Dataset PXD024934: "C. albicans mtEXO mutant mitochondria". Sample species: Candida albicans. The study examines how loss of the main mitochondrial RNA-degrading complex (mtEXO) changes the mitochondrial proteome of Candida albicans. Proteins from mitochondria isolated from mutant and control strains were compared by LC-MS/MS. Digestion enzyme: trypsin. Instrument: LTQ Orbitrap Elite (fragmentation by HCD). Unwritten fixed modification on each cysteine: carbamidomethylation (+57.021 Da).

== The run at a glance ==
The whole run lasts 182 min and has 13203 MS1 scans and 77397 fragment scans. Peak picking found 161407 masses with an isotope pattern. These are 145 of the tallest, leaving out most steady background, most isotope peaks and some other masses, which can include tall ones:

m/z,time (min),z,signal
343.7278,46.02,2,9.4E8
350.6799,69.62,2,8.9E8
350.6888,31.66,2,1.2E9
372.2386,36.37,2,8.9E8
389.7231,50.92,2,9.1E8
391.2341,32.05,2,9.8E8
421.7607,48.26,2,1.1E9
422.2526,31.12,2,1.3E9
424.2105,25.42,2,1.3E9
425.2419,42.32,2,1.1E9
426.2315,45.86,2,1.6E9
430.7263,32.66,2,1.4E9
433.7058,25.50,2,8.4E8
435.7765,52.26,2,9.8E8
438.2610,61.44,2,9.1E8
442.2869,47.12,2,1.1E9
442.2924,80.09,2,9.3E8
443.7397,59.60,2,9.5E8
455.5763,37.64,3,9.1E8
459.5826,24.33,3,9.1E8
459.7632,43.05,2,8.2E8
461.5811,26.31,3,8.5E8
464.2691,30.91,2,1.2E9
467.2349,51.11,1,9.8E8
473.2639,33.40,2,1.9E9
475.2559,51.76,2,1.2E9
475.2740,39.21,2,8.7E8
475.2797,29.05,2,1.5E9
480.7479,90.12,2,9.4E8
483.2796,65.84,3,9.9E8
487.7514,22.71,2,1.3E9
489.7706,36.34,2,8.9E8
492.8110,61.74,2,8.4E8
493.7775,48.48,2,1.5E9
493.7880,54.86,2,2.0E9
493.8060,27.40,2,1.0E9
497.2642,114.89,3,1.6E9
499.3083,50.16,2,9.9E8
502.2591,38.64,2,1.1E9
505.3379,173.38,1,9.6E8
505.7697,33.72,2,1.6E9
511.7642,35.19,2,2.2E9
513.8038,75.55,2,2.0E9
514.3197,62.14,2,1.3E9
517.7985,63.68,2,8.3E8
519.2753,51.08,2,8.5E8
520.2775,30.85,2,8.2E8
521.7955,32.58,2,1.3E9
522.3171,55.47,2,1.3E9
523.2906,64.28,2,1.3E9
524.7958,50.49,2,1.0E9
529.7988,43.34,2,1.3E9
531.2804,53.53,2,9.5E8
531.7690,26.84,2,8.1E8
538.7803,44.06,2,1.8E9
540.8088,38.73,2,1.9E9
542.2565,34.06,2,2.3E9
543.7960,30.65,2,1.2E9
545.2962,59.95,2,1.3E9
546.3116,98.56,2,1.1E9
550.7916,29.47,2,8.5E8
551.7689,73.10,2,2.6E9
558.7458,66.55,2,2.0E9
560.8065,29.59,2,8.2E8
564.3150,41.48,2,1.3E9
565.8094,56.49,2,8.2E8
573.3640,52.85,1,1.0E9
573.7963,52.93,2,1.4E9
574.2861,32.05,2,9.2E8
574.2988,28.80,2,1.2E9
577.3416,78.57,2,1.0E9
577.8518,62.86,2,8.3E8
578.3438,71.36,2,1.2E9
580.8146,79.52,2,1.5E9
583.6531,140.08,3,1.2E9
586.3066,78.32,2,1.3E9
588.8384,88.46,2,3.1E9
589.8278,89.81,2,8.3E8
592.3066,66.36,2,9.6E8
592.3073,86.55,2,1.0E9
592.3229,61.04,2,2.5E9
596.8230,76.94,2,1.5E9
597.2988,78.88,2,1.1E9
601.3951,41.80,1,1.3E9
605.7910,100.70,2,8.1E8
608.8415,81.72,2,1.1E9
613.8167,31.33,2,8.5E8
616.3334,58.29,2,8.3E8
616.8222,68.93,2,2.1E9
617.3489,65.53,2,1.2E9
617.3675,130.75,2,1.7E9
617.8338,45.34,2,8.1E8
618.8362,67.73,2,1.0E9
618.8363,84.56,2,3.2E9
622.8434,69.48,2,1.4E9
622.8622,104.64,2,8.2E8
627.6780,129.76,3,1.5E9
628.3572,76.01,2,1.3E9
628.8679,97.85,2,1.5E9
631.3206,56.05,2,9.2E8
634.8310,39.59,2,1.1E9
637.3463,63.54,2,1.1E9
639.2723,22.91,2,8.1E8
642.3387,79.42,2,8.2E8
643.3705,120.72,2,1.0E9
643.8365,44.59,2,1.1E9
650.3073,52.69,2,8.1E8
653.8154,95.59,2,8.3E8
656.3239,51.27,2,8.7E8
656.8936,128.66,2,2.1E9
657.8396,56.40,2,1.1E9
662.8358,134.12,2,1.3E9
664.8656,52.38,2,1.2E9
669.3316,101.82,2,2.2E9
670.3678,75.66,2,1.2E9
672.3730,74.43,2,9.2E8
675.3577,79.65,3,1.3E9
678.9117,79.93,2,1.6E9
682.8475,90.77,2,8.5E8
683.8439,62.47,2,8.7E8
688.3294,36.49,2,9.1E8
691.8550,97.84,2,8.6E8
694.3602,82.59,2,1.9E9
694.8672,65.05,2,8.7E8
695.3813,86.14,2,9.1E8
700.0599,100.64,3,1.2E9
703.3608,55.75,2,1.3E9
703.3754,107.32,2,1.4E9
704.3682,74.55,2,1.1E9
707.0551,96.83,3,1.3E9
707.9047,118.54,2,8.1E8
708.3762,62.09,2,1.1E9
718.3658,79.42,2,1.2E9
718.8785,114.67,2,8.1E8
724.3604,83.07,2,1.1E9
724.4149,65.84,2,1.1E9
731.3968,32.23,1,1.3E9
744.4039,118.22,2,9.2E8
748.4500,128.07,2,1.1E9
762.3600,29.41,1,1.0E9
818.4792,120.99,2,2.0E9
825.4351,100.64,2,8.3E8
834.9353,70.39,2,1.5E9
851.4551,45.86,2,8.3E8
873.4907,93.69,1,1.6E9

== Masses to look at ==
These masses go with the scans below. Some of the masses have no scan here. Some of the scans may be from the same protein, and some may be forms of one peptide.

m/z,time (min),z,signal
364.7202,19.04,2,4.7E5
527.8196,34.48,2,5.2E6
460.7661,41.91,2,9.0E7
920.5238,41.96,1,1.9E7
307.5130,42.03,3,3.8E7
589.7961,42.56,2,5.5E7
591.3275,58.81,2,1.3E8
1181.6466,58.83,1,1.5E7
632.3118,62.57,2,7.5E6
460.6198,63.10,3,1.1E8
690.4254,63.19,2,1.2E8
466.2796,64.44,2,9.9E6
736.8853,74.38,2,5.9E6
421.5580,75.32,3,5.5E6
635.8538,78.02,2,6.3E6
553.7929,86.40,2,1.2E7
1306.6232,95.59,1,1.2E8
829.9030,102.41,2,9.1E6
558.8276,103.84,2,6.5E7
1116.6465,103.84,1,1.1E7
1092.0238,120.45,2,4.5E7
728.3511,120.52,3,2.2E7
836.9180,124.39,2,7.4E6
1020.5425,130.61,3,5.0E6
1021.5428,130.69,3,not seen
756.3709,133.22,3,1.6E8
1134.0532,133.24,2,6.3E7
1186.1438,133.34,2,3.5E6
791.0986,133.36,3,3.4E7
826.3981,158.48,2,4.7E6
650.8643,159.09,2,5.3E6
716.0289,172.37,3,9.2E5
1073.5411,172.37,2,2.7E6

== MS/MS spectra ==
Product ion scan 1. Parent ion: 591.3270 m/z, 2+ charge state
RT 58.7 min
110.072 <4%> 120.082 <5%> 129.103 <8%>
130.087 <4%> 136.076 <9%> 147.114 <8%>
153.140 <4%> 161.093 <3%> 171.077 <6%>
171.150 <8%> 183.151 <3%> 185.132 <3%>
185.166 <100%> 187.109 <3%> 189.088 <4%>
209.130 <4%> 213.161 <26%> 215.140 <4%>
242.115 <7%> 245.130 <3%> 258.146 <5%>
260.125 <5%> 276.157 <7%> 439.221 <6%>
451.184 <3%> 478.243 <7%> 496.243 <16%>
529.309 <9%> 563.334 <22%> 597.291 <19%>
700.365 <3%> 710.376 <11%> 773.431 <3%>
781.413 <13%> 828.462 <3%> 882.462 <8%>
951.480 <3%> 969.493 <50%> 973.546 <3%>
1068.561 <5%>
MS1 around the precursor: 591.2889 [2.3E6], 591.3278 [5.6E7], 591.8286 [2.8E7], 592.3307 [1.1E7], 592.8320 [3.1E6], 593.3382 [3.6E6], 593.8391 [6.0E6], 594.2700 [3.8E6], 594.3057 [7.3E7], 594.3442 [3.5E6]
Match: LVSTALTGYEK
Certainty: 0.99
From: Large ribosomal subunit protein bL33m (CAALFM_C306240CA, A0A1D8PKF3)
Ion assignments:
y(1)-18: 129.103
y(1)-17: 130.087
Imm-Y: 136.076
y(1): 147.114
int(ST-28): 161.093
int(ST-18): 171.077
a(2): 185.166
int(VS): 187.109
int(ST): 189.088
b(2): 213.161
int(LT): 215.140
int(STA-18): 242.115
y(2)-18: 258.146
int(STA): 260.125
y(2): 276.157
y(3): 439.221
int(TGYE): 451.184
y(4): 496.243
y(5): 597.291
y(6): 710.376
y(7): 781.413
y(8): 882.462
y(9)-18: 951.480
y(9): 969.493
y(10): 1068.561

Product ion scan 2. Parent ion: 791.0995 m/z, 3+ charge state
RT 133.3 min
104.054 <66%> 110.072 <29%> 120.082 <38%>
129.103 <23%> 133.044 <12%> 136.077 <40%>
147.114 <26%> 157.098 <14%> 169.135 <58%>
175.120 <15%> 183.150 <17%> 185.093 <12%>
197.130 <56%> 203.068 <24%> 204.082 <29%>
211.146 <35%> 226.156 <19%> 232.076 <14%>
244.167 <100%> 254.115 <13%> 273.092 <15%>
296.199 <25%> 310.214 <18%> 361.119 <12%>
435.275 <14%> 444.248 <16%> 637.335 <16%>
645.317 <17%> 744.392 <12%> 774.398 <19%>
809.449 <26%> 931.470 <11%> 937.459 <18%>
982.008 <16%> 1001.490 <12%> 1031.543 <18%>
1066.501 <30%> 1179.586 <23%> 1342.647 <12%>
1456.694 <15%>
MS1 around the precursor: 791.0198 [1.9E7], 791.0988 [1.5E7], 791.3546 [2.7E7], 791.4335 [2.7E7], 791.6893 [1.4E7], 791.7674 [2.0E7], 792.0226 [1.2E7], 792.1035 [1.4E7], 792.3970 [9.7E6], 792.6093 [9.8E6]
Match: IPVVTEDPFLQYRPFPEVPK
Certainty: 0.90
From: TLC domain-containing protein (CAALFM_C103490WA, Q5AI01)
Ion assignments:
Imm-F: 120.082
y(1)-18: 129.103
Imm-Y: 136.077
y(1): 147.114
a(2): 183.150
b(2): 211.146
y(2)-18: 226.156
y(2): 244.167
int(PVV): 296.199
b(3): 310.214
y(13)^2+: 809.449
y(16)^2+: 982.008
y(17)^2+: 1031.543
Probable co-eluting peptide: SDMPSSYFNYIEYHSDFIR/3 at m/z 791.02, with y(1) 175.120, b(2) 203.068, y(3) 435.275, y(5) 637.335, y(6) 774.398, y(7) 937.459, y(8) 1066.501, y(9) 1179.586, y(10) 1342.647, y(11) 1456.694

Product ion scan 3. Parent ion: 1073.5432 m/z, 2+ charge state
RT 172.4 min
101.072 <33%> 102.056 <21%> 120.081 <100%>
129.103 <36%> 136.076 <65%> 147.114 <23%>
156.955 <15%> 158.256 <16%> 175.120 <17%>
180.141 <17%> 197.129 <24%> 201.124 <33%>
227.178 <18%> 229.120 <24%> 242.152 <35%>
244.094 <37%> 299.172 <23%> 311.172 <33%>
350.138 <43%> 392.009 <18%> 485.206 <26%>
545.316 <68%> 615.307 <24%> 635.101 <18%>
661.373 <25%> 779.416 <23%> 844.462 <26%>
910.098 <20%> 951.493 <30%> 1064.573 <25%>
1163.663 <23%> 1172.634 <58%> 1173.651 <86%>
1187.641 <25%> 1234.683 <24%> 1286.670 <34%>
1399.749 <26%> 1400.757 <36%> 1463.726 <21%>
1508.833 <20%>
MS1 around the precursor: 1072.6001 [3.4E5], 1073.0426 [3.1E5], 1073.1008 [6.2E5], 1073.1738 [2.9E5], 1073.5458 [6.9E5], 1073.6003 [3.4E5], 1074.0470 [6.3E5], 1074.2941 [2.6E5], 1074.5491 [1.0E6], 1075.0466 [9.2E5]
Match: FSDYVNWAVITASFPLGMK
Certainty: 0.90
From: Nuo1p (NUO1, A0A1D8PU10)
Ion assignments:
Imm-F: 120.081
y(1)-18: 129.103
Imm-Y: 136.076
y(1): 147.114
b(3): 350.138
y(5): 545.316
y(7): 779.416
y(9): 951.493
y(10): 1064.573
y(11): 1163.663
y(12): 1234.683

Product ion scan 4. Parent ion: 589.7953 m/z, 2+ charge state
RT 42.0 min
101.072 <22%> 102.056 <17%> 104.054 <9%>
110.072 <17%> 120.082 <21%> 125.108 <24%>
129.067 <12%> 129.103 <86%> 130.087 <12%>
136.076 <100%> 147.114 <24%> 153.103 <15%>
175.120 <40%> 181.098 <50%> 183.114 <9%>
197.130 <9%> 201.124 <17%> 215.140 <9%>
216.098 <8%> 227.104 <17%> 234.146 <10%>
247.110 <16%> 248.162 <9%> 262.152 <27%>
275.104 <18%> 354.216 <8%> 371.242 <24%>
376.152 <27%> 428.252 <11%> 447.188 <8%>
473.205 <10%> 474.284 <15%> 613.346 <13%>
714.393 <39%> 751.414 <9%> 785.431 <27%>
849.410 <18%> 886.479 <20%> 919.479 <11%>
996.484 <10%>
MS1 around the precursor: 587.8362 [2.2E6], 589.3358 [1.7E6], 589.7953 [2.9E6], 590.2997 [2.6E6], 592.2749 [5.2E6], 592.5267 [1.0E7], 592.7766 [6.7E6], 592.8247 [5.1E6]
Match: (ac)-SYTATNQPVR
Certainty: 0.99
From: Nuo1p (NUO1, A0A1D8PU10)
Ion assignments:
Imm-Q: 101.072
a(1): 102.056
Imm-Y: 136.076
y(1): 175.120
int(PV): 197.130
int(TN): 216.098
b(2)-18: 275.104
y(3)-17: 354.216
y(3): 371.242
b(3)-18: 376.152
b(4)-18: 447.188
y(5): 613.346
y(6): 714.393
y(7): 785.431
y(8): 886.479

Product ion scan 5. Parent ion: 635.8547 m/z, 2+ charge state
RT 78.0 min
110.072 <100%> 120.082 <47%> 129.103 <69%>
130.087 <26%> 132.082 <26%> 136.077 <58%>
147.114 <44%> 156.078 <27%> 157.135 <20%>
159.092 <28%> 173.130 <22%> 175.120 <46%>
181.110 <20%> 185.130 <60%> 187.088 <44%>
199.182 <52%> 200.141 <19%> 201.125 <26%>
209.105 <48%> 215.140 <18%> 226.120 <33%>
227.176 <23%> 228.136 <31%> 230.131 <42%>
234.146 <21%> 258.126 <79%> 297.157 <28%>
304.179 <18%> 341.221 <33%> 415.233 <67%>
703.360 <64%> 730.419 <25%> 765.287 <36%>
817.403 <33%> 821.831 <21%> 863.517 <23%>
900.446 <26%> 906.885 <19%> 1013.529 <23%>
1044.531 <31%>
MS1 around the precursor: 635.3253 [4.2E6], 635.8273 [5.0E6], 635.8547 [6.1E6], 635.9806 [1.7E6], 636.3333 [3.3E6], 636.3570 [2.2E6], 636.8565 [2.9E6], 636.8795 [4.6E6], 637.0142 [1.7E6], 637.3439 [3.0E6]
Match: IINLNPGCITR
Certainty: 0.90
From: Uncharacterized protein (CAALFM_CR00110WA, A0A1D8PRN0)
Ion assignments:
y(1): 175.120
a(2): 199.182
b(2): 227.176
b(3): 341.221
y(6): 703.360
y(7): 817.403
y(9): 1044.531

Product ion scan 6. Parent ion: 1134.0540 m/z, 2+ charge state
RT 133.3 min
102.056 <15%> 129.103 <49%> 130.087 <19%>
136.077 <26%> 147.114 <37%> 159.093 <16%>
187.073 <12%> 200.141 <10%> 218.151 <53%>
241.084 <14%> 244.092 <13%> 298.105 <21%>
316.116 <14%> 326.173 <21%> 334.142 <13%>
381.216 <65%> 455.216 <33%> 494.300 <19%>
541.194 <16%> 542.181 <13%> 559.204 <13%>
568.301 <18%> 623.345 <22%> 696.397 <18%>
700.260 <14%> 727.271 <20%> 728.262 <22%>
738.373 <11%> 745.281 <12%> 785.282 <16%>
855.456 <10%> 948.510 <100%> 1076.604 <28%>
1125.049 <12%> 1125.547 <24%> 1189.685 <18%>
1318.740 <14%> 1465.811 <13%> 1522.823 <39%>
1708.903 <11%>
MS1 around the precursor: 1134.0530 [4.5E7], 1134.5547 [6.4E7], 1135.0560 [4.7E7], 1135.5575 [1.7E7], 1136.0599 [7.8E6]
Match: EGEENWGFELKPLDEIYAK
Certainty: 0.99
From: Nuo1p (NUO1, A0A1D8PU10)
Ion assignments:
a(1): 102.056
y(1)-18: 129.103
y(1)-17: 130.087
Imm-Y: 136.077
y(1): 147.114
Imm-W: 159.093
b(2): 187.073
y(2)-18: 200.141
y(2): 218.151
int(EN): 244.092
b(3)-18: 298.105
b(3): 316.116
int(PLD): 326.173
int(GFE): 334.142
y(3): 381.216
int(PLDE): 455.216
y(4): 494.300
b(5)-18: 541.194
b(5)-17: 542.181
b(5): 559.204
int(PLDEI): 568.301
y(5): 623.345
b(6)-18: 727.271
b(6)-17: 728.262
y(6): 738.373
b(6): 745.281
b(7)-17: 785.282
y(8): 948.510
y(9): 1076.604
parent-18^2+: 1125.049
parent-17^2+: 1125.547
y(10): 1189.685
y(11): 1318.740
y(12): 1465.811
y(13): 1522.823
y(14): 1708.903

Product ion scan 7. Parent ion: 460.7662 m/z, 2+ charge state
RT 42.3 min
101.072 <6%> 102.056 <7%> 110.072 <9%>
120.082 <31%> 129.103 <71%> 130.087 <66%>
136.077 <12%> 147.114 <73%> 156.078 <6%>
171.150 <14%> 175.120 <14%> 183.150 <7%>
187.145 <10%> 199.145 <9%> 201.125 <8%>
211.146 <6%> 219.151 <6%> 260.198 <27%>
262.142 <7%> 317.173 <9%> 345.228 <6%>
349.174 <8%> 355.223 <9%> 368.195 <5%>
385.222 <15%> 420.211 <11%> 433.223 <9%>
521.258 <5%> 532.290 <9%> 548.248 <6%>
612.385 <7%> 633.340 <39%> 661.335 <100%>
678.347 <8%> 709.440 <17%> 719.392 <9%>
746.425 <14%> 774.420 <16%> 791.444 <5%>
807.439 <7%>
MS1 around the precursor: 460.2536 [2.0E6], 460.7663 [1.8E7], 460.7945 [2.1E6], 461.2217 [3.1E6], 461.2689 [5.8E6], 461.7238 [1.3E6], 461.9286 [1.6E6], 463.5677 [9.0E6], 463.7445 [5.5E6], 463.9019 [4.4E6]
Match: LDRFEIK
Certainty: 0.99
From: Nuo1p (NUO1, A0A1D8PU10)
Ion assignments:
Imm-E: 102.056
Imm-F: 120.082
y(1)-18: 129.103
y(1)-17: 130.087
y(1): 147.114
a(2): 201.125
y(2): 260.198
b(3)-17: 368.195
b(3): 385.222
int(RFE): 433.223
b(4): 532.290
int(DRFE): 548.248
a(5): 633.340
b(5): 661.335
a(6): 746.425
b(6): 774.420
y(6): 807.439

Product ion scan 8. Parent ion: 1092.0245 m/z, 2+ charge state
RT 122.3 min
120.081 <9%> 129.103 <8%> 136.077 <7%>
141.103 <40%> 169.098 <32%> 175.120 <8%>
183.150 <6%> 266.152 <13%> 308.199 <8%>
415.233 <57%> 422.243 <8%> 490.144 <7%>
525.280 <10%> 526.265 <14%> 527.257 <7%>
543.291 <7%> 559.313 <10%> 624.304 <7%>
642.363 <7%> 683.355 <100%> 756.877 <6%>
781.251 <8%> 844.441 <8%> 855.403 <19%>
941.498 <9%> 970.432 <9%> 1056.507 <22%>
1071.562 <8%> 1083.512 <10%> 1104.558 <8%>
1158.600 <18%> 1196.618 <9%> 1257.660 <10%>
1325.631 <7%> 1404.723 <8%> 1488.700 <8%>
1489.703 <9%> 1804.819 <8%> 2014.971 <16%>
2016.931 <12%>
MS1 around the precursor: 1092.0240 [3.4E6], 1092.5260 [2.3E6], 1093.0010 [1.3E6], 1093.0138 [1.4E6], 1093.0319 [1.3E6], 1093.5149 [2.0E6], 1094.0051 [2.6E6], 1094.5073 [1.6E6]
Match: APPLNSDYELIDGDPYFTR
Certainty: 0.99
From: Nuo1p (NUO1, A0A1D8PU10)
Ion assignments:
Imm-F: 120.081
Imm-Y: 136.077
a(2): 141.103
b(2): 169.098
y(1): 175.120
b(3): 266.152
int(PPL): 308.199
int(PPLN): 422.243
int(PPLNSD): 624.304
y(5): 683.355
y(7): 855.403
y(8): 970.432
y(18)^2+: 1056.507
y(9): 1083.512
y(10): 1196.618
y(11): 1325.631
y(12): 1488.700
y(12) M+1: 1489.703
y(15): 1804.819
y(17): 2014.971

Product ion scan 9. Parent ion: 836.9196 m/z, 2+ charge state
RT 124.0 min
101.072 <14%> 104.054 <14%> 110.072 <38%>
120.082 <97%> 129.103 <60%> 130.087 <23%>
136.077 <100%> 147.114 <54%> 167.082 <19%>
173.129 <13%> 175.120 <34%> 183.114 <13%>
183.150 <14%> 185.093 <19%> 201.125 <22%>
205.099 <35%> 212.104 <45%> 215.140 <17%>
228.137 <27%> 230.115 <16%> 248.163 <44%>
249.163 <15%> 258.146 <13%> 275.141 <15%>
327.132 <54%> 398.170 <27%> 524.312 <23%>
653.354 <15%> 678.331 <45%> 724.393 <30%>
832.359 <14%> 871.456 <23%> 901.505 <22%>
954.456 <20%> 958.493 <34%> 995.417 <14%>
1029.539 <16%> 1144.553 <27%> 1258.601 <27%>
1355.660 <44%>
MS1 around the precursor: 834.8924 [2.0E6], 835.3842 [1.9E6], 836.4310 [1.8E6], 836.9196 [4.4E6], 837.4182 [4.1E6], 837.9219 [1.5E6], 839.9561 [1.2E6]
Match: FGIPNDASFAEYITK
Certainty: 0.99
From: Alpha-1,2-mannosyltransferase MNN26 (MNN26, Q59R28)
Ion assignments:
Imm-F: 120.082
y(1)-18: 129.103
y(1)-17: 130.087
Imm-Y: 136.077
y(1): 147.114
b(2): 205.099
int(PN): 212.104
int(IT): 215.140
y(2): 248.163
int(PND): 327.132
int(PNDA): 398.170
y(4): 524.312
y(5): 653.354
y(12)^2+: 678.331
y(6): 724.393
y(7): 871.456
y(8): 958.493
y(9): 1029.539
y(10): 1144.553
y(11): 1258.601
y(12): 1355.660

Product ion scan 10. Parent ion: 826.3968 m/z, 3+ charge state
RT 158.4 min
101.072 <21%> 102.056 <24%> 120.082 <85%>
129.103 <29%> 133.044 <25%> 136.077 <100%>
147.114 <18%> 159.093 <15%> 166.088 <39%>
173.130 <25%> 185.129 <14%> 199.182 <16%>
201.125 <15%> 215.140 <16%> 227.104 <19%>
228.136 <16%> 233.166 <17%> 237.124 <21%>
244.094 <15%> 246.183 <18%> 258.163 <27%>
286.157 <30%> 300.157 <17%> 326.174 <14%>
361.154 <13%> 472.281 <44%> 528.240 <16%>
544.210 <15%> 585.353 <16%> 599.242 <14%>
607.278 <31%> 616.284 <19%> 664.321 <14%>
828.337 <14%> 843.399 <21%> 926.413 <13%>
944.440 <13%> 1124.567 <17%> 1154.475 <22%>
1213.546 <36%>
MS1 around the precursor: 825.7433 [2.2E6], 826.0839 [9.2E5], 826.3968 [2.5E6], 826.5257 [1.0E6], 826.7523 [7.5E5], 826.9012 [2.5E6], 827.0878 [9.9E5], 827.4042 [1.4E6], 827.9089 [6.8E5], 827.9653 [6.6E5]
Match: not identified

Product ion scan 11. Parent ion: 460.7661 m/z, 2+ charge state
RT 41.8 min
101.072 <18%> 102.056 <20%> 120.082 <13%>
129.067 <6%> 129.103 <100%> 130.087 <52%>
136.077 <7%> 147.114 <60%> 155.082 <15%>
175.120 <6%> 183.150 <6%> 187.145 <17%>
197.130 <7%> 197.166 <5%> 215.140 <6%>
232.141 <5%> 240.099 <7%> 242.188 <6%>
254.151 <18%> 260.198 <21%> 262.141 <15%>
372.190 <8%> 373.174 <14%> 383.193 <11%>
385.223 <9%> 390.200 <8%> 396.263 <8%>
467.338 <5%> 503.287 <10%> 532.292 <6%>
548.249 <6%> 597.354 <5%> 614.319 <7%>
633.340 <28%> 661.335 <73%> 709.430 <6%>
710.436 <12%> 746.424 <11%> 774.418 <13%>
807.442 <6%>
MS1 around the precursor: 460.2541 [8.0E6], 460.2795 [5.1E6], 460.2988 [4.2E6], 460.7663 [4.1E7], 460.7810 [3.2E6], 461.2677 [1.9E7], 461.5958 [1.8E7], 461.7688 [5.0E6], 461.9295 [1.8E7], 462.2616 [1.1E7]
The same precursor as scan 7. Recurring here: that scan's b(3), b(4), b(5), b(6), y(1), y(2) and y(6).
Match: LDRFEIK
Certainty: 0.99
From: Nuo1p (NUO1, A0A1D8PU10)
Ion assignments:
Imm-E: 102.056
Imm-F: 120.082
y(1)-18: 129.103
y(1)-17: 130.087
y(1): 147.114
y(2)-18: 242.188
y(2): 260.198
b(3): 385.223
b(4): 532.292
int(DRFE): 548.249
a(5): 633.340
b(5): 661.335
a(6): 746.424
b(6): 774.418
y(6): 807.442

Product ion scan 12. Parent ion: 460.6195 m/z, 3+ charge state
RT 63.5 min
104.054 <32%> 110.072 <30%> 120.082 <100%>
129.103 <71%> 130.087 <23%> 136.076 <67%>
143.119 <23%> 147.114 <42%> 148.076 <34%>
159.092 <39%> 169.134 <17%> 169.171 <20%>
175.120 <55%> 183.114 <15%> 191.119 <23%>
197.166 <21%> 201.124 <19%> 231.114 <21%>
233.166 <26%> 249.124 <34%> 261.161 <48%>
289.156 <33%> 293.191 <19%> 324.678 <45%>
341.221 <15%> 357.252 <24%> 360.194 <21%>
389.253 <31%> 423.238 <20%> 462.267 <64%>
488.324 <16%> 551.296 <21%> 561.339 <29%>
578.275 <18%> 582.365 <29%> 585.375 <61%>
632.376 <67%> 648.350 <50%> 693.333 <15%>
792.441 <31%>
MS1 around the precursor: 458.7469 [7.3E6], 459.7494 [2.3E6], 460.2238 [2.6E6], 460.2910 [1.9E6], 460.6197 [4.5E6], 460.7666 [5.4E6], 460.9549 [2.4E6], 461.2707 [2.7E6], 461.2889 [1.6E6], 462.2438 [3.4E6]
Match: GLKPSVVNPVTLR
Certainty: 0.99
From: Nuo1p (NUO1, A0A1D8PU10)
Ion assignments:
a(2): 143.119
y(1): 175.120
y(5)^2+: 293.191
b(7)^2+: 341.221
y(3): 389.253
y(4): 488.324
b(6): 582.365
y(5): 585.375

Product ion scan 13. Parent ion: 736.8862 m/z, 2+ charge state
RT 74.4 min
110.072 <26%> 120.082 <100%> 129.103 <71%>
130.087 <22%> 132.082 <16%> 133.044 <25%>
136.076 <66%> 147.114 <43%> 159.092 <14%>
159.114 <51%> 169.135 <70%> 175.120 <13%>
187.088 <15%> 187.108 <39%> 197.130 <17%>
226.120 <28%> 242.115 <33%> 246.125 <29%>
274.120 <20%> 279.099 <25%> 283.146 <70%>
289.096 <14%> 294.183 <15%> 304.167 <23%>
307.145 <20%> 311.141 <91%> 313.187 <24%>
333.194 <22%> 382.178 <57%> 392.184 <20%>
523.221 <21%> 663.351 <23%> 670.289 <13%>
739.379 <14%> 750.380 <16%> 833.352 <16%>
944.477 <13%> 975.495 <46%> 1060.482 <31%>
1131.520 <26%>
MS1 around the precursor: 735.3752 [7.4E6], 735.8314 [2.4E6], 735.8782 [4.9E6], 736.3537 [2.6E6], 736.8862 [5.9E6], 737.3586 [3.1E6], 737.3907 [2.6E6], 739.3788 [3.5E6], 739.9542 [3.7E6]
Match: SVVDKDVSTTFFK
Certainty: 0.90
From: Uncharacterized protein (CAALFM_CR00110WA, A0A1D8PRN0)
Ion assignments:
Imm-F: 120.082
y(1)-18: 129.103
y(1)-17: 130.087
y(1): 147.114
a(2): 159.114
b(2): 187.108
y(2): 294.183
y(8): 944.477
Probable co-eluting peptide: SGPVAGGIYFSECK/2 at m/z 736.35, with b(3) 242.115, y(2) 307.145, y(4) 523.221, y(5) 670.289, y(6) 833.352, y(9) 1060.482, y(10) 1131.520

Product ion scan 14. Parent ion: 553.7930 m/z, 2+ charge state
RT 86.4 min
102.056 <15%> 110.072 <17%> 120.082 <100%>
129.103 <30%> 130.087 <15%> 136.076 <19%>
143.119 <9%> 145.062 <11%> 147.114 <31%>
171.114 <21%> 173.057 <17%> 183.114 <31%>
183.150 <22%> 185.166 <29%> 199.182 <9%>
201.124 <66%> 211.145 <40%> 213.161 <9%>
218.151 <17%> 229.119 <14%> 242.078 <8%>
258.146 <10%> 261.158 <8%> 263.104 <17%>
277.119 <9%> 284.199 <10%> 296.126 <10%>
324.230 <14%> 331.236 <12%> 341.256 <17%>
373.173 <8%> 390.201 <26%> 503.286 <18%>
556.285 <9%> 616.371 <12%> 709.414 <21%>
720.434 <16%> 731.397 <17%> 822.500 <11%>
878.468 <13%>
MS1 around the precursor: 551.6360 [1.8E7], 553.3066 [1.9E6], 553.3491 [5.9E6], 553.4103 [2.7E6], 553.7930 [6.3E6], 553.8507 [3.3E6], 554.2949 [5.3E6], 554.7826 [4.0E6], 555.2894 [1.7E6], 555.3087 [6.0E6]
Match: EVFDIINEK
Certainty: 0.99
From: Alpha-1,2-mannosyltransferase MNN26 (MNN26, Q59R28)
Ion assignments:
a(1): 102.056
Imm-F: 120.082
y(1)-18: 129.103
y(1)-17: 130.087
y(1): 147.114
a(2): 201.124
b(2): 229.119
y(2)-18: 258.146
int(FD): 263.104
y(3)-17: 373.173
y(3): 390.201
y(4): 503.286
y(5): 616.371
y(6): 731.397
y(7): 878.468

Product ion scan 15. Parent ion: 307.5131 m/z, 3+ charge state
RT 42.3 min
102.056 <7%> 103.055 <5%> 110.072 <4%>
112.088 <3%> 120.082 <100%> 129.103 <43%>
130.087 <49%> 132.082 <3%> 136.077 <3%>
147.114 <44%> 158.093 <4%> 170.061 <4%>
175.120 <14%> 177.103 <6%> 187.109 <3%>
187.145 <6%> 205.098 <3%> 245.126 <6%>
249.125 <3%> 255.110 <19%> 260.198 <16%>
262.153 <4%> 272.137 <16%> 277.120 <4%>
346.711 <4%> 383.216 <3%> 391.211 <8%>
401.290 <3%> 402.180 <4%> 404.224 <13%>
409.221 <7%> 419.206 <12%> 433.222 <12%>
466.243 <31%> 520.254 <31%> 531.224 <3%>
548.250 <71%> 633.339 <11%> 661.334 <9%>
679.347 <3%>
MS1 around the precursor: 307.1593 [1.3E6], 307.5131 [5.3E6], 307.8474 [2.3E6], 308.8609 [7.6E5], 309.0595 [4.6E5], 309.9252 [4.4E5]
The same neutral mass as scan 11, at another charge and at about the same time. Shared peaks include scan 11's b(5), y(1) and y(2).
Match: LDRFEIK
Certainty: 0.98
From: Nuo1p (NUO1, A0A1D8PU10)
Ion assignments:
Imm-E: 102.056
Imm-R-17: 112.088
Imm-F: 120.082
y(1)-18: 129.103
y(1)-17: 130.087
y(1): 147.114
y(2): 260.198
y(5)^2+: 346.711
y(6)^2+: 404.224
int(DRF): 419.206
int(RFE): 433.222
int(DRFE): 548.250
a(5): 633.339
b(5): 661.334

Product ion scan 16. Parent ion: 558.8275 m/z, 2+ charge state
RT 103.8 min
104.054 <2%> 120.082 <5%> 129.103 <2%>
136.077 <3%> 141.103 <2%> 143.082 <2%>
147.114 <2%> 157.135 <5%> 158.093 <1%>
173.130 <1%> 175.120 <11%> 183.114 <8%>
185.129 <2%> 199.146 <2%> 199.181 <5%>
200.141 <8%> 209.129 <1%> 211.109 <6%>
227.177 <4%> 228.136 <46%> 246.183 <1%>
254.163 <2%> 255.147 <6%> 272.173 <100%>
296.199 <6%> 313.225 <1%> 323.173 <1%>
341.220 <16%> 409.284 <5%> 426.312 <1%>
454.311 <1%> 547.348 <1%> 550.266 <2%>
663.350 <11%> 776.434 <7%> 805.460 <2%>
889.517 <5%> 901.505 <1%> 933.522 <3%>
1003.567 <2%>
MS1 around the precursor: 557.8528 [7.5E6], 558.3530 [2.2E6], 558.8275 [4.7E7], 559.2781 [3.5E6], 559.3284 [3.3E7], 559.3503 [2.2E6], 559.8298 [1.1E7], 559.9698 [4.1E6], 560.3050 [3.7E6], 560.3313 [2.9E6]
Match: LNLILYDPR
Certainty: 0.99
From: Large ribosomal subunit protein bL33m (CAALFM_C306240CA, A0A1D8PKF3)
Ion assignments:
Imm-Y: 136.077
y(1)-17: 158.093
y(1): 175.120
int(LI-28): 199.181
a(2): 200.141
b(2)-17: 211.109
int(LI): 227.177
b(2): 228.136
y(2)-18: 254.163
y(2)-17: 255.147
y(2): 272.173
a(3): 313.225
y(5)-18^2+: 323.173
b(3): 341.220
y(4): 550.266
y(5): 663.350
y(6): 776.434
y(7): 889.517
y(8): 1003.567

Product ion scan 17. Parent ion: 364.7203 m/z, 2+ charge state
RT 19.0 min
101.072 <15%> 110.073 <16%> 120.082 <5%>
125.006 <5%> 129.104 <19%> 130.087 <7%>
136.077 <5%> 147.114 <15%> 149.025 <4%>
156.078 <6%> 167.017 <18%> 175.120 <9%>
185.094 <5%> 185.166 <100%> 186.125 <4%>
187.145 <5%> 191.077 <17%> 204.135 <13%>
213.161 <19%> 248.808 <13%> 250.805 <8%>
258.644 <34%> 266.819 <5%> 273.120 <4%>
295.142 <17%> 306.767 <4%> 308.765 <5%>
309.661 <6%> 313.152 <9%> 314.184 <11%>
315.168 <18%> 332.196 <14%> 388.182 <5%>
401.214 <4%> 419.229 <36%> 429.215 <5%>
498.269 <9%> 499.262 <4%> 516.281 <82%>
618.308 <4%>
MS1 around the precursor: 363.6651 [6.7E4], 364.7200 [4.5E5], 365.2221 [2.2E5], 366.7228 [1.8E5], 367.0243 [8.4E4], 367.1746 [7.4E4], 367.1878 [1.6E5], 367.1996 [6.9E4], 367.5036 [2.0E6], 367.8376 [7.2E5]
Match: IVPSQGK
Certainty: 0.99
From: Nuo1p (NUO1, A0A1D8PU10)
Ion assignments:
Imm-Q: 101.072
y(1)-18: 129.104
y(1)-17: 130.087
y(1): 147.114
int(PS): 185.094
a(2): 185.166
y(2)-18: 186.125
y(2): 204.135
b(2): 213.161
y(5)^2+: 258.644
int(SQG): 273.120
int(PSQ-18): 295.142
int(PSQ): 313.152
y(3)-18: 314.184
y(3)-17: 315.168
y(3): 332.196
y(4)-18: 401.214
y(4): 419.229
y(5)-18: 498.269
y(5): 516.281

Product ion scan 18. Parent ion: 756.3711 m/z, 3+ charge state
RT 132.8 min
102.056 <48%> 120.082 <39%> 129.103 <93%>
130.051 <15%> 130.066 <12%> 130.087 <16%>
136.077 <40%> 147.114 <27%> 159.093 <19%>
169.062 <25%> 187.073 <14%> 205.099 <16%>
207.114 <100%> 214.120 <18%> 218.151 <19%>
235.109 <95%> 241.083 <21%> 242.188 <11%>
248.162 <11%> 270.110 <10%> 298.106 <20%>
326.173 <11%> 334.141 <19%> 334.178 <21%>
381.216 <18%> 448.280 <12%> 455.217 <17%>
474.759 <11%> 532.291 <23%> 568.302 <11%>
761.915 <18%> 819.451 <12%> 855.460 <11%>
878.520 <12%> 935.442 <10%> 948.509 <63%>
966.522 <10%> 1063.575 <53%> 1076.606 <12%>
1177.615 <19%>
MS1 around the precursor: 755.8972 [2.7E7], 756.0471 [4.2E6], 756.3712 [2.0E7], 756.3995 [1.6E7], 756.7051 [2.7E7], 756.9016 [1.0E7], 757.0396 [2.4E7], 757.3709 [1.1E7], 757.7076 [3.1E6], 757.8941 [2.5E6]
The same neutral mass as scan 6, at another charge and at about the same time. Shared peaks include that scan's b(2), y(1), y(2), y(3), y(8) and y(9).
Match: EGEENWGFELKPLDEIYAK
Certainty: 0.90
From: Nuo1p (NUO1, A0A1D8PU10)
Ion assignments:
a(1): 102.056
Imm-F: 120.082
y(1)-18: 129.103
y(1)-17: 130.087
Imm-Y: 136.077
y(1): 147.114
Imm-W: 159.093
b(2)-18: 169.062
b(2): 187.073
y(2): 218.151
b(3)-18: 298.106
int(PLD): 326.173
int(GFE): 334.141
y(3): 381.216
int(PLDE): 455.217
y(8)^2+: 474.759
int(PLDEI): 568.302
y(13)^2+: 761.915
b(16)-17^2+: 935.442
y(8): 948.509
y(9): 1076.606
Probable co-eluting peptide: SFVNPFEELTVTK/2 at m/z 755.90, with b(2) 235.109, y(2) 248.162, b(3) 334.178, y(4) 448.280, y(7) 819.451, y(8) 966.522, y(9) 1063.575, y(10) 1177.615

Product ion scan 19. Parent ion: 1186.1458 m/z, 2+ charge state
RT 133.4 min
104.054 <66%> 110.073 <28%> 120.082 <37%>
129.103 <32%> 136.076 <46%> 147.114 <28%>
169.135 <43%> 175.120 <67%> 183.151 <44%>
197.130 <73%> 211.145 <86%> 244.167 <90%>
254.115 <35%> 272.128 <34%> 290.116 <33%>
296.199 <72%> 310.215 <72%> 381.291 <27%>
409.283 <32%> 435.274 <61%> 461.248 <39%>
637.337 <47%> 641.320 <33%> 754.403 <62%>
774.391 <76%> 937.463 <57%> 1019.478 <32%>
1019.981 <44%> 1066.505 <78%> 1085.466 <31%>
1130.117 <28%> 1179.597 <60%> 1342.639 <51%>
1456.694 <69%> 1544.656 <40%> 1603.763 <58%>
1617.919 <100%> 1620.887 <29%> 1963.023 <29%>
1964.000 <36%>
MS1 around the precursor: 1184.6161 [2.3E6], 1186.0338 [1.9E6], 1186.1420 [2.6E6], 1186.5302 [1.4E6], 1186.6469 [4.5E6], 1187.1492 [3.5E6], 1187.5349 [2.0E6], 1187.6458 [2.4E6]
Same neutral mass as scan 2, in a different charge state and at about the same time. Recurring here: that scan's b(2), b(3), y(1) and y(2).
Match: IPVVTEDPFLQYRPFPEVPK
Certainty: 0.90
From: TLC domain-containing protein (CAALFM_C103490WA, Q5AI01)
Ion assignments:
Imm-F: 120.082
y(1)-18: 129.103
Imm-Y: 136.076
y(1): 147.114
a(2): 183.151
b(2): 211.145
y(2): 244.167
int(PVV): 296.199
b(3): 310.215
a(4): 381.291
b(4): 409.283
int(PVVTED): 641.320
b(7): 754.403
y(16): 1963.023
Probable co-eluting peptide: SDMPSSYFNYIEYHSDFIR/2 at m/z 1186.03, with y(1) 175.120, y(3) 435.274, y(5) 637.337, y(6) 774.391, y(7) 937.463, y(8) 1066.505, y(11) 1456.694, y(12) 1603.763

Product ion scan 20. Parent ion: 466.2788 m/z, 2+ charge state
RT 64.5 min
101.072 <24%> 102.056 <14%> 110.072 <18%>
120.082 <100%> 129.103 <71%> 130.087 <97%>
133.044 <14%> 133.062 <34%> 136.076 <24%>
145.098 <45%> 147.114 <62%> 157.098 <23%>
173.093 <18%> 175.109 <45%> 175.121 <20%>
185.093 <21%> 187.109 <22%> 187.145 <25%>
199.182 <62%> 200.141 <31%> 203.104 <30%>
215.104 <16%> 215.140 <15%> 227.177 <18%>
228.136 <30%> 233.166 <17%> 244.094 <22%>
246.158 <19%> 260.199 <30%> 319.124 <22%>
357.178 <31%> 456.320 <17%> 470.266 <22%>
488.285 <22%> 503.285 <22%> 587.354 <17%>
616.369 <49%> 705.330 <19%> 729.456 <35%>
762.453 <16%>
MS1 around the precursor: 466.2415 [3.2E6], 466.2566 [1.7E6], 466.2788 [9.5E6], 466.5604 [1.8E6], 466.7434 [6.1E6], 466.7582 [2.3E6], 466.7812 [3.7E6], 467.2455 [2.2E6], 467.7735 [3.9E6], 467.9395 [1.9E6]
Match: TTILNEIK
Certainty: 0.99
From: Uncharacterized protein (CAALFM_C100830WA, A0A1D8PCB5)
Ion assignments:
Imm-E: 102.056
y(1)-18: 129.103
y(1)-17: 130.087
y(1): 147.114
a(2): 175.109
b(2)-18: 185.093
b(2): 203.104
y(2): 260.199
int(LNE): 357.178
int(ILNE): 470.266
y(4): 503.285
y(5): 616.369
y(6): 729.456

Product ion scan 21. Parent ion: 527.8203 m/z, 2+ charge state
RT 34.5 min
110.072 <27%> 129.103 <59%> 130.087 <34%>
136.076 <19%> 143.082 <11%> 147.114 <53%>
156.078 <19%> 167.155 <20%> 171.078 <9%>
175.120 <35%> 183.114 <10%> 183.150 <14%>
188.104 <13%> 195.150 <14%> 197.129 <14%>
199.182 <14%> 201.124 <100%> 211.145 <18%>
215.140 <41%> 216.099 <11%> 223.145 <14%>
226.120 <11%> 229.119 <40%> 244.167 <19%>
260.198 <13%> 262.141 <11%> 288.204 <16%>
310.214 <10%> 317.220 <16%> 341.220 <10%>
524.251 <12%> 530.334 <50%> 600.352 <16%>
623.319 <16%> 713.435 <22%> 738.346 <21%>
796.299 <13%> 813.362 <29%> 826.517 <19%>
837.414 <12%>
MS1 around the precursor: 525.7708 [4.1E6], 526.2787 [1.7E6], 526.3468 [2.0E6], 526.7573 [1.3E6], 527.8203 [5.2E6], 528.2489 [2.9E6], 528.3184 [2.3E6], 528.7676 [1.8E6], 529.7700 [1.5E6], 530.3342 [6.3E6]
Match: DILLNNKPK
Certainty: 0.99
From: Alpha-1,2-mannosyltransferase MNN26 (MNN26, Q59R28)
Ion assignments:
y(1)-18: 129.103
y(1)-17: 130.087
y(1): 147.114
a(2): 201.124
b(2): 229.119
y(2): 244.167
int(LLN): 341.220
y(5): 600.352
y(6): 713.435
y(7): 826.517
Probable co-eluting peptide: NTVDVGYER/2 at m/z 526.76, with y(1) 175.120, b(2) 216.099, y(4) 524.251, y(5) 623.319, y(6) 738.346, y(7) 837.414

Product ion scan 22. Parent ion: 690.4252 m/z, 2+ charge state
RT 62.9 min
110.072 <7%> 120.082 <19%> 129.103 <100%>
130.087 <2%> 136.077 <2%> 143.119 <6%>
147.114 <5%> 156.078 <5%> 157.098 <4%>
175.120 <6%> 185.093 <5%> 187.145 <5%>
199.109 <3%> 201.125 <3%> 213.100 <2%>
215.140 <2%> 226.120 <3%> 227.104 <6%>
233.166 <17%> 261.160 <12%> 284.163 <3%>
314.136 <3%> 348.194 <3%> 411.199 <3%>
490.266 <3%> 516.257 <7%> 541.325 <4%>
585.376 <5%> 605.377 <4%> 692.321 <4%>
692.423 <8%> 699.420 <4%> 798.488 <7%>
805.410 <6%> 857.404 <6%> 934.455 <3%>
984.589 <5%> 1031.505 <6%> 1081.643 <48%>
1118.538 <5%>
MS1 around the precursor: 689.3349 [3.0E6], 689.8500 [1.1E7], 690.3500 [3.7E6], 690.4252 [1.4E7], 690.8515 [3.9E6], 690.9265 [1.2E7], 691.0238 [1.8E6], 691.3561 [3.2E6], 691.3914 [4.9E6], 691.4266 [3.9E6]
Match: GLKPSVVNPVTLR
Certainty: 0.99
From: Nuo1p (NUO1, A0A1D8PU10)
Ion assignments:
a(2): 143.119
y(1): 175.120
int(PSV): 284.163
y(10)^2+: 541.325
y(5): 585.376
y(11)^2+: 605.377
y(6): 699.420
y(7): 798.488
y(9): 984.589
y(10): 1081.643

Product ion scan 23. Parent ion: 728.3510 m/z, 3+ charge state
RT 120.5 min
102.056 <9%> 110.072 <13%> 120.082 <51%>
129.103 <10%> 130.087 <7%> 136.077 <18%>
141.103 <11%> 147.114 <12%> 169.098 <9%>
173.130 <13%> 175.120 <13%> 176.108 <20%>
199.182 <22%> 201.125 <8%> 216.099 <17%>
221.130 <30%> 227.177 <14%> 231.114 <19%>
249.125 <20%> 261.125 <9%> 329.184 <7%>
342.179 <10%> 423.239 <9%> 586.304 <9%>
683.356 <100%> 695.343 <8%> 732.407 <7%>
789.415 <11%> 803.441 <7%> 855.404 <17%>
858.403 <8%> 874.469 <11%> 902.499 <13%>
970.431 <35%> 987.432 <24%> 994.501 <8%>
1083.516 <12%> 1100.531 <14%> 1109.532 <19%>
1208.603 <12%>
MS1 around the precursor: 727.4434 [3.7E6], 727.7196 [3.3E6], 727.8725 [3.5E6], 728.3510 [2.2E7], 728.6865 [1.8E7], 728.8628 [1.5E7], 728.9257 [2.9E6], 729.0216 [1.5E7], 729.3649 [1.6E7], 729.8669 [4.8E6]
Same neutral mass as scan 8, in a different charge state, but 2 min earlier. Recurring here: scan 8's b(2), y(1), y(5), y(7), y(8) and y(9).
Match: APPLNSDYELIDGDPYFTR
Certainty: 0.99
From: Nuo1p (NUO1, A0A1D8PU10)
Ion assignments:
Imm-E: 102.056
Imm-F: 120.082
Imm-Y: 136.077
a(2): 141.103
b(2): 169.098
y(1): 175.120
int(LI-28): 199.182
int(LI): 227.177
int(PY): 261.125
y(5)^2+: 342.179
y(3): 423.239
y(4): 586.304
y(5): 683.356
b(7): 695.343
y(7): 855.404
b(8): 858.403
y(8): 970.431
y(9): 1083.516
b(10): 1100.531
Probable co-eluting peptide: FTVDDFTHFSLK/2 at m/z 728.86, with y(1) 147.114, b(2) 249.125, y(6) 732.407, y(8) 994.501, y(9) 1109.532, y(10) 1208.603

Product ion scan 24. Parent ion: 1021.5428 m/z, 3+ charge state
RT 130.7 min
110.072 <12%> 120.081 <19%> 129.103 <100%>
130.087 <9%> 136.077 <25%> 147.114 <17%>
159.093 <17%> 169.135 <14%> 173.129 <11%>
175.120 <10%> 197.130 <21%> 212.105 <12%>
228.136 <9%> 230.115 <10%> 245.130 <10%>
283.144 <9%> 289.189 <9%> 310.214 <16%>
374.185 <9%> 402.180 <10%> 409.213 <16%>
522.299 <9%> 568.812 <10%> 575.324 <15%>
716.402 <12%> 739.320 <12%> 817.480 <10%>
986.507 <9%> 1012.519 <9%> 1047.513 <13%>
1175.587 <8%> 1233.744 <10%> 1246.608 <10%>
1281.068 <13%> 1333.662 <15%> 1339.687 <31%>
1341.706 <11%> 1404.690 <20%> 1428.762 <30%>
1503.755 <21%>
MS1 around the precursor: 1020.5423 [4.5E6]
Match: KVDEYALQLEN(deam)SLKPASCLAILQQAEK isolated at M+2
Certainty: 0.30
Competing matches: KVDEYALQLENSLKPASCLAILQQAEK isolated at M+3, 0.15; KVDEYALQ(deam)LENSLKPASCLAILQQAEK isolated at M+2, 0.10
Deamidation and a 13C precursor both add about 1 Da.
From: Alpha-1,2-mannosyltransferase MNN26 (MNN26, Q59R28), if the peptide is right
Ion assignments, taking the likeliest candidate:
y(1)-18: 129.103
y(1)-17: 130.087
Imm-Y: 136.077
y(1): 147.114
y(6): 716.402
y(13): 1428.762

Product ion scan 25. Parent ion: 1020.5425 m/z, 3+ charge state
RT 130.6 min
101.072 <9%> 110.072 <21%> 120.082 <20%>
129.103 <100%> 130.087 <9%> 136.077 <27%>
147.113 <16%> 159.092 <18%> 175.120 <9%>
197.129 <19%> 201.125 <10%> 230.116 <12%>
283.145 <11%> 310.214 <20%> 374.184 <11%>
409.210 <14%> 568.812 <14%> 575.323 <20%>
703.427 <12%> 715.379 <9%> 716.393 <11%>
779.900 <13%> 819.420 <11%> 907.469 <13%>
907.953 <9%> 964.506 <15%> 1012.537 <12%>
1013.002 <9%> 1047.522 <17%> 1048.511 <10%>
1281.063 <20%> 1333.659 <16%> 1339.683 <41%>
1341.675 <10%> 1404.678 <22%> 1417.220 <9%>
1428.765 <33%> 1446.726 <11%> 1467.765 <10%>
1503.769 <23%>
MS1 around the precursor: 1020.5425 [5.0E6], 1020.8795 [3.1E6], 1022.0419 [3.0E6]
Match: KVDEYALQLENSLKPASCLAILQQAEK
Certainty: 0.60
From: Alpha-1,2-mannosyltransferase MNN26 (MNN26, Q59R28), if the peptide is right
Ion assignments:
Imm-Q: 101.072
y(1)-18: 129.103
y(1)-17: 130.087
Imm-Y: 136.077
y(1): 147.113
y(6): 716.393
b(7): 819.420
y(13): 1428.765
b(13): 1503.769

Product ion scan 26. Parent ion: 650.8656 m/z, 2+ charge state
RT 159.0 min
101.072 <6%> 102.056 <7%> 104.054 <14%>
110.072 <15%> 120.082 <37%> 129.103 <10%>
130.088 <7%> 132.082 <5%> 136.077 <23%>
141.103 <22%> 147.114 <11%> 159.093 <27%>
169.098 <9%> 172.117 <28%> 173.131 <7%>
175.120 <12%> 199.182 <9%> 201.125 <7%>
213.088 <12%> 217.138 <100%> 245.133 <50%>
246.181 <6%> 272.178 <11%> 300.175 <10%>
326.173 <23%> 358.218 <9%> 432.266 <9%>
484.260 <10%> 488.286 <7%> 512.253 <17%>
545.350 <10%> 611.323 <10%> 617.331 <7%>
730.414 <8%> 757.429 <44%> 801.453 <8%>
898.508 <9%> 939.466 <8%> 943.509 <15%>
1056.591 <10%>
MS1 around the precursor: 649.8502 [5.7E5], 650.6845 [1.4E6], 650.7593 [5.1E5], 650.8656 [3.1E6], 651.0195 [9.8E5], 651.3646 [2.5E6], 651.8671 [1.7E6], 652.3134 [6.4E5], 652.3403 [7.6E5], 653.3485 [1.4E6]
Match: MILWPDLWVK
Certainty: 0.99
From: Alpha-1,2-mannosyltransferase MNN26 (MNN26, Q59R28)
Ion assignments:
Imm-M: 104.054
y(1)-18: 129.103
y(1)-17: 130.088
y(1): 147.114
Imm-W: 159.093
int(PD): 213.088
a(2): 217.138
b(2): 245.133
y(2): 246.181
int(LW-28): 272.178
int(LW): 300.175
int(PDL): 326.173
b(3): 358.218
y(3): 432.266
int(LWPD): 512.253
y(4): 545.350
int(PDLWV): 611.323
y(6): 757.429
y(7): 943.509
y(8): 1056.591

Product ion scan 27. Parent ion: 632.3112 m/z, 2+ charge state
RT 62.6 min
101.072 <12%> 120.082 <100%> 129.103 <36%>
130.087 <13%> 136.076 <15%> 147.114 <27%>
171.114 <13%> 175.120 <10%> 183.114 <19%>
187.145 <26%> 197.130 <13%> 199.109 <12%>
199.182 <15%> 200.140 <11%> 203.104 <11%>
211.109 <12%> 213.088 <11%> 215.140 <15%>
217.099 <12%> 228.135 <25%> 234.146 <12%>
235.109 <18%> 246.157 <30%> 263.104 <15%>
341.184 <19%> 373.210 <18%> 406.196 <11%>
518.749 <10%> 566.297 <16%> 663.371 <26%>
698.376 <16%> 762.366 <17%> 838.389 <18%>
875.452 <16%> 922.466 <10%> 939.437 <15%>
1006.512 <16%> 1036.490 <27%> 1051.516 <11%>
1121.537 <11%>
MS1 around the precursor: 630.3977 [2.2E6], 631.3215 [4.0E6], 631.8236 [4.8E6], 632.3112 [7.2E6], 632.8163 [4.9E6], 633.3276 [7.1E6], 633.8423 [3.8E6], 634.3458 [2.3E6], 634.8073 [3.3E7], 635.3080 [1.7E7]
Match: LNPTYQWDAR
Certainty: 0.99
From: Alpha-1,2-mannosyltransferase MNN26 (MNN26, Q59R28)
Ion assignments:
Imm-Q: 101.072
Imm-Y: 136.076
y(1): 175.120
a(2): 200.140
b(2)-17: 211.109
b(2): 228.135
y(2): 246.157
y(8)^2+: 518.749
y(6): 838.389
y(7): 939.437
y(8): 1036.490

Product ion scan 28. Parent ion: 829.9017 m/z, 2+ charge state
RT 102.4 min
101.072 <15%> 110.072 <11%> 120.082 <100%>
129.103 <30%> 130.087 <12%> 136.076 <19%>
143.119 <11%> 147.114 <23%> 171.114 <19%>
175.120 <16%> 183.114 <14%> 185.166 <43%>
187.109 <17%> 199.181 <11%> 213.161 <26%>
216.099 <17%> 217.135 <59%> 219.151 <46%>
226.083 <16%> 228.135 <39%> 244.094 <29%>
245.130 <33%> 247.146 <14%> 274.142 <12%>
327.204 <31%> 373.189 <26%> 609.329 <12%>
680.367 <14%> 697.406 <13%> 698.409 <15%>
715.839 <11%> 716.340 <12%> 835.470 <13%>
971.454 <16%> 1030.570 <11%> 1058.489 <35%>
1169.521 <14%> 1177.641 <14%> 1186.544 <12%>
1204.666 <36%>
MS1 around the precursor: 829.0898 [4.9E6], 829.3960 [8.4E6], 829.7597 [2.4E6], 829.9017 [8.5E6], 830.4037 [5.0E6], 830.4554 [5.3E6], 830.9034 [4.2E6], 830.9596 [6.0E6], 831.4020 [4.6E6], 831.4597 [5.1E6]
Match: LNPFQSGGYTSDLMK isolated at M+1
Certainty: 0.90
From: Alpha-1,2-mannosyltransferase MNN26 (MNN26, Q59R28)
Ion assignments:
Imm-Q: 101.072
Imm-F: 120.082
y(1)-18: 129.103
y(1)-17: 130.087
Imm-Y: 136.076
y(1): 147.114
b(2): 228.135
int(PFQ): 373.189
y(13)^2+: 715.839
y(13)^2+ M+1: 716.340
y(9): 971.454
y(10): 1058.489
y(11)-17: 1169.521
y(11): 1186.544

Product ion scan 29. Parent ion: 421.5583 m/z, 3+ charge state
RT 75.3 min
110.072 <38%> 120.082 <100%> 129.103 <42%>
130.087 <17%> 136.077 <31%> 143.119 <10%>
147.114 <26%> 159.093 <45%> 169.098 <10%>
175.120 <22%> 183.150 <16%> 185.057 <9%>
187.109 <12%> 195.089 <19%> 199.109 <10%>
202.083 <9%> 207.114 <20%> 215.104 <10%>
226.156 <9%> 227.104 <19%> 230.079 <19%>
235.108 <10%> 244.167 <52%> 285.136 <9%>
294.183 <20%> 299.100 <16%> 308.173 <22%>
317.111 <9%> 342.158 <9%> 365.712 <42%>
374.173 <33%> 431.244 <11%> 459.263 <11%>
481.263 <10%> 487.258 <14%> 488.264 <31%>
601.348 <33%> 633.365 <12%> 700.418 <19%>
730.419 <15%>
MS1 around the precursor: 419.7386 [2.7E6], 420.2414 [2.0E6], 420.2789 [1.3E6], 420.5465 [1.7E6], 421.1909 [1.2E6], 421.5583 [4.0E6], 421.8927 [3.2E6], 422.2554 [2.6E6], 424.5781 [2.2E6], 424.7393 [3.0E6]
Match: VDNSFVLGHFK
Certainty: 0.99
From: Uncharacterized protein (CAALFM_CR00110WA, A0A1D8PRN0)
Ion assignments:
Imm-H: 110.072
Imm-F: 120.082
y(1)-18: 129.103
y(1)-17: 130.087
y(1): 147.114
a(2): 187.109
b(2): 215.104
y(2): 294.183
int(DNS-18): 299.100
int(LGH): 308.173
int(DNS): 317.111
int(GHF): 342.158
y(3): 431.244
y(4): 488.264
y(5): 601.348
y(6): 700.418

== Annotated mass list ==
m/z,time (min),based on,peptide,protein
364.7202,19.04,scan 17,IVPSQGK,NUO1
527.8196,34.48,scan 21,DILLNNKPK,MNN26
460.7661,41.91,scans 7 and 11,LDRFEIK,NUO1
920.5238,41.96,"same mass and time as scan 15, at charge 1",LDRFEIK,NUO1
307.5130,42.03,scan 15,LDRFEIK,NUO1
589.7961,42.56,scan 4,(ac)-SYTATNQPVR,NUO1
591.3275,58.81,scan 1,LVSTALTGYEK,Large ribosomal subunit protein bL33m (A0A1D8PKF3)
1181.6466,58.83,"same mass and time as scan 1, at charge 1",LVSTALTGYEK,Large ribosomal subunit protein bL33m (A0A1D8PKF3)
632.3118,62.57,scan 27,LNPTYQWDAR,MNN26
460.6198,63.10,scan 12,GLKPSVVNPVTLR,NUO1
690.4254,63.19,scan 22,GLKPSVVNPVTLR,NUO1
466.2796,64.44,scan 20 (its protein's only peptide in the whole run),TTILNEIK,Uncharacterized protein (A0A1D8PCB5) (rests on one peptide)
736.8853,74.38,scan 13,SVVDKDVSTTFFK,Uncharacterized protein (A0A1D8PRN0)
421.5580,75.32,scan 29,VDNSFVLGHFK,Uncharacterized protein (A0A1D8PRN0)
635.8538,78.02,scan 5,IINLNPGCITR,Uncharacterized protein (A0A1D8PRN0)
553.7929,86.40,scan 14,EVFDIINEK,MNN26
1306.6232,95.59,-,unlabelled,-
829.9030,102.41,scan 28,LNPFQSGGYTSDLMK isolated at M+1,MNN26
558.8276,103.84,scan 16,LNLILYDPR,Large ribosomal subunit protein bL33m (A0A1D8PKF3)
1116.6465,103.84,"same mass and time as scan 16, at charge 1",LNLILYDPR,Large ribosomal subunit protein bL33m (A0A1D8PKF3)
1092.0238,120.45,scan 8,APPLNSDYELIDGDPYFTR,NUO1
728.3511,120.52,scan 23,APPLNSDYELIDGDPYFTR,NUO1
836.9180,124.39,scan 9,FGIPNDASFAEYITK,MNN26
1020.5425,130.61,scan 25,KVDEYALQLENSLKPASCLAILQQAEK (uncertain),"MNN26, if the peptide is right"
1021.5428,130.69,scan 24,KVDEYALQLEN(deam)SLKPASCLAILQQAEK isolated at M+2 (only a guess),"MNN26, if the peptide is right"
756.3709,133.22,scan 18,EGEENWGFELKPLDEIYAK,NUO1
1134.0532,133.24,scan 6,EGEENWGFELKPLDEIYAK,NUO1
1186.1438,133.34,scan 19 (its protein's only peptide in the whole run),IPVVTEDPFLQYRPFPEVPK,TLC domain-containing protein (Q5AI01) (rests on one peptide)
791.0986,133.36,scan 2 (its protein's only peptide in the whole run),IPVVTEDPFLQYRPFPEVPK,TLC domain-containing protein (Q5AI01) (rests on one peptide)
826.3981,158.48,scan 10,unlabelled,-
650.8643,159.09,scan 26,MILWPDLWVK,MNN26
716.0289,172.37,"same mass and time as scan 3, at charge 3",FSDYVNWAVITASFPLGMK,NUO1
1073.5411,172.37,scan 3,FSDYVNWAVITASFPLGMK,NUO1

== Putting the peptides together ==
- Scans 1 and 16: 2 peptides of Large ribosomal subunit protein bL33m (CAALFM_C306240CA, A0A1D8PKF3). These scans cover residues 13-23 and 34-42 of its 70 residues.
- Scans 3, 4, 6, 7, 8, 11, 12, 15, 17, 18, 22 and 23: 7 peptides of Nuo1p (NUO1, A0A1D8PU10). These scans cover residues 2-30, 37-55, 60-79, 113-119 and 181-199 of its 204 residues.
- Scans 5, 13 and 29: 3 peptides of Uncharacterized protein (CAALFM_CR00110WA, A0A1D8PRN0). These scans cover residues 135-145, 339-351 and 361-371 of its 726 residues.
- Scans 9, 14, 21, 26, 27 and 28: 6 peptides of Alpha-1,2-mannosyltransferase MNN26 (MNN26, Q59R28). These scans cover residues 199-207, 220-229, 343-351, 394-403, 424-438 and 568-582 of its 756 residues. Scans 24 and 25 may belong here too.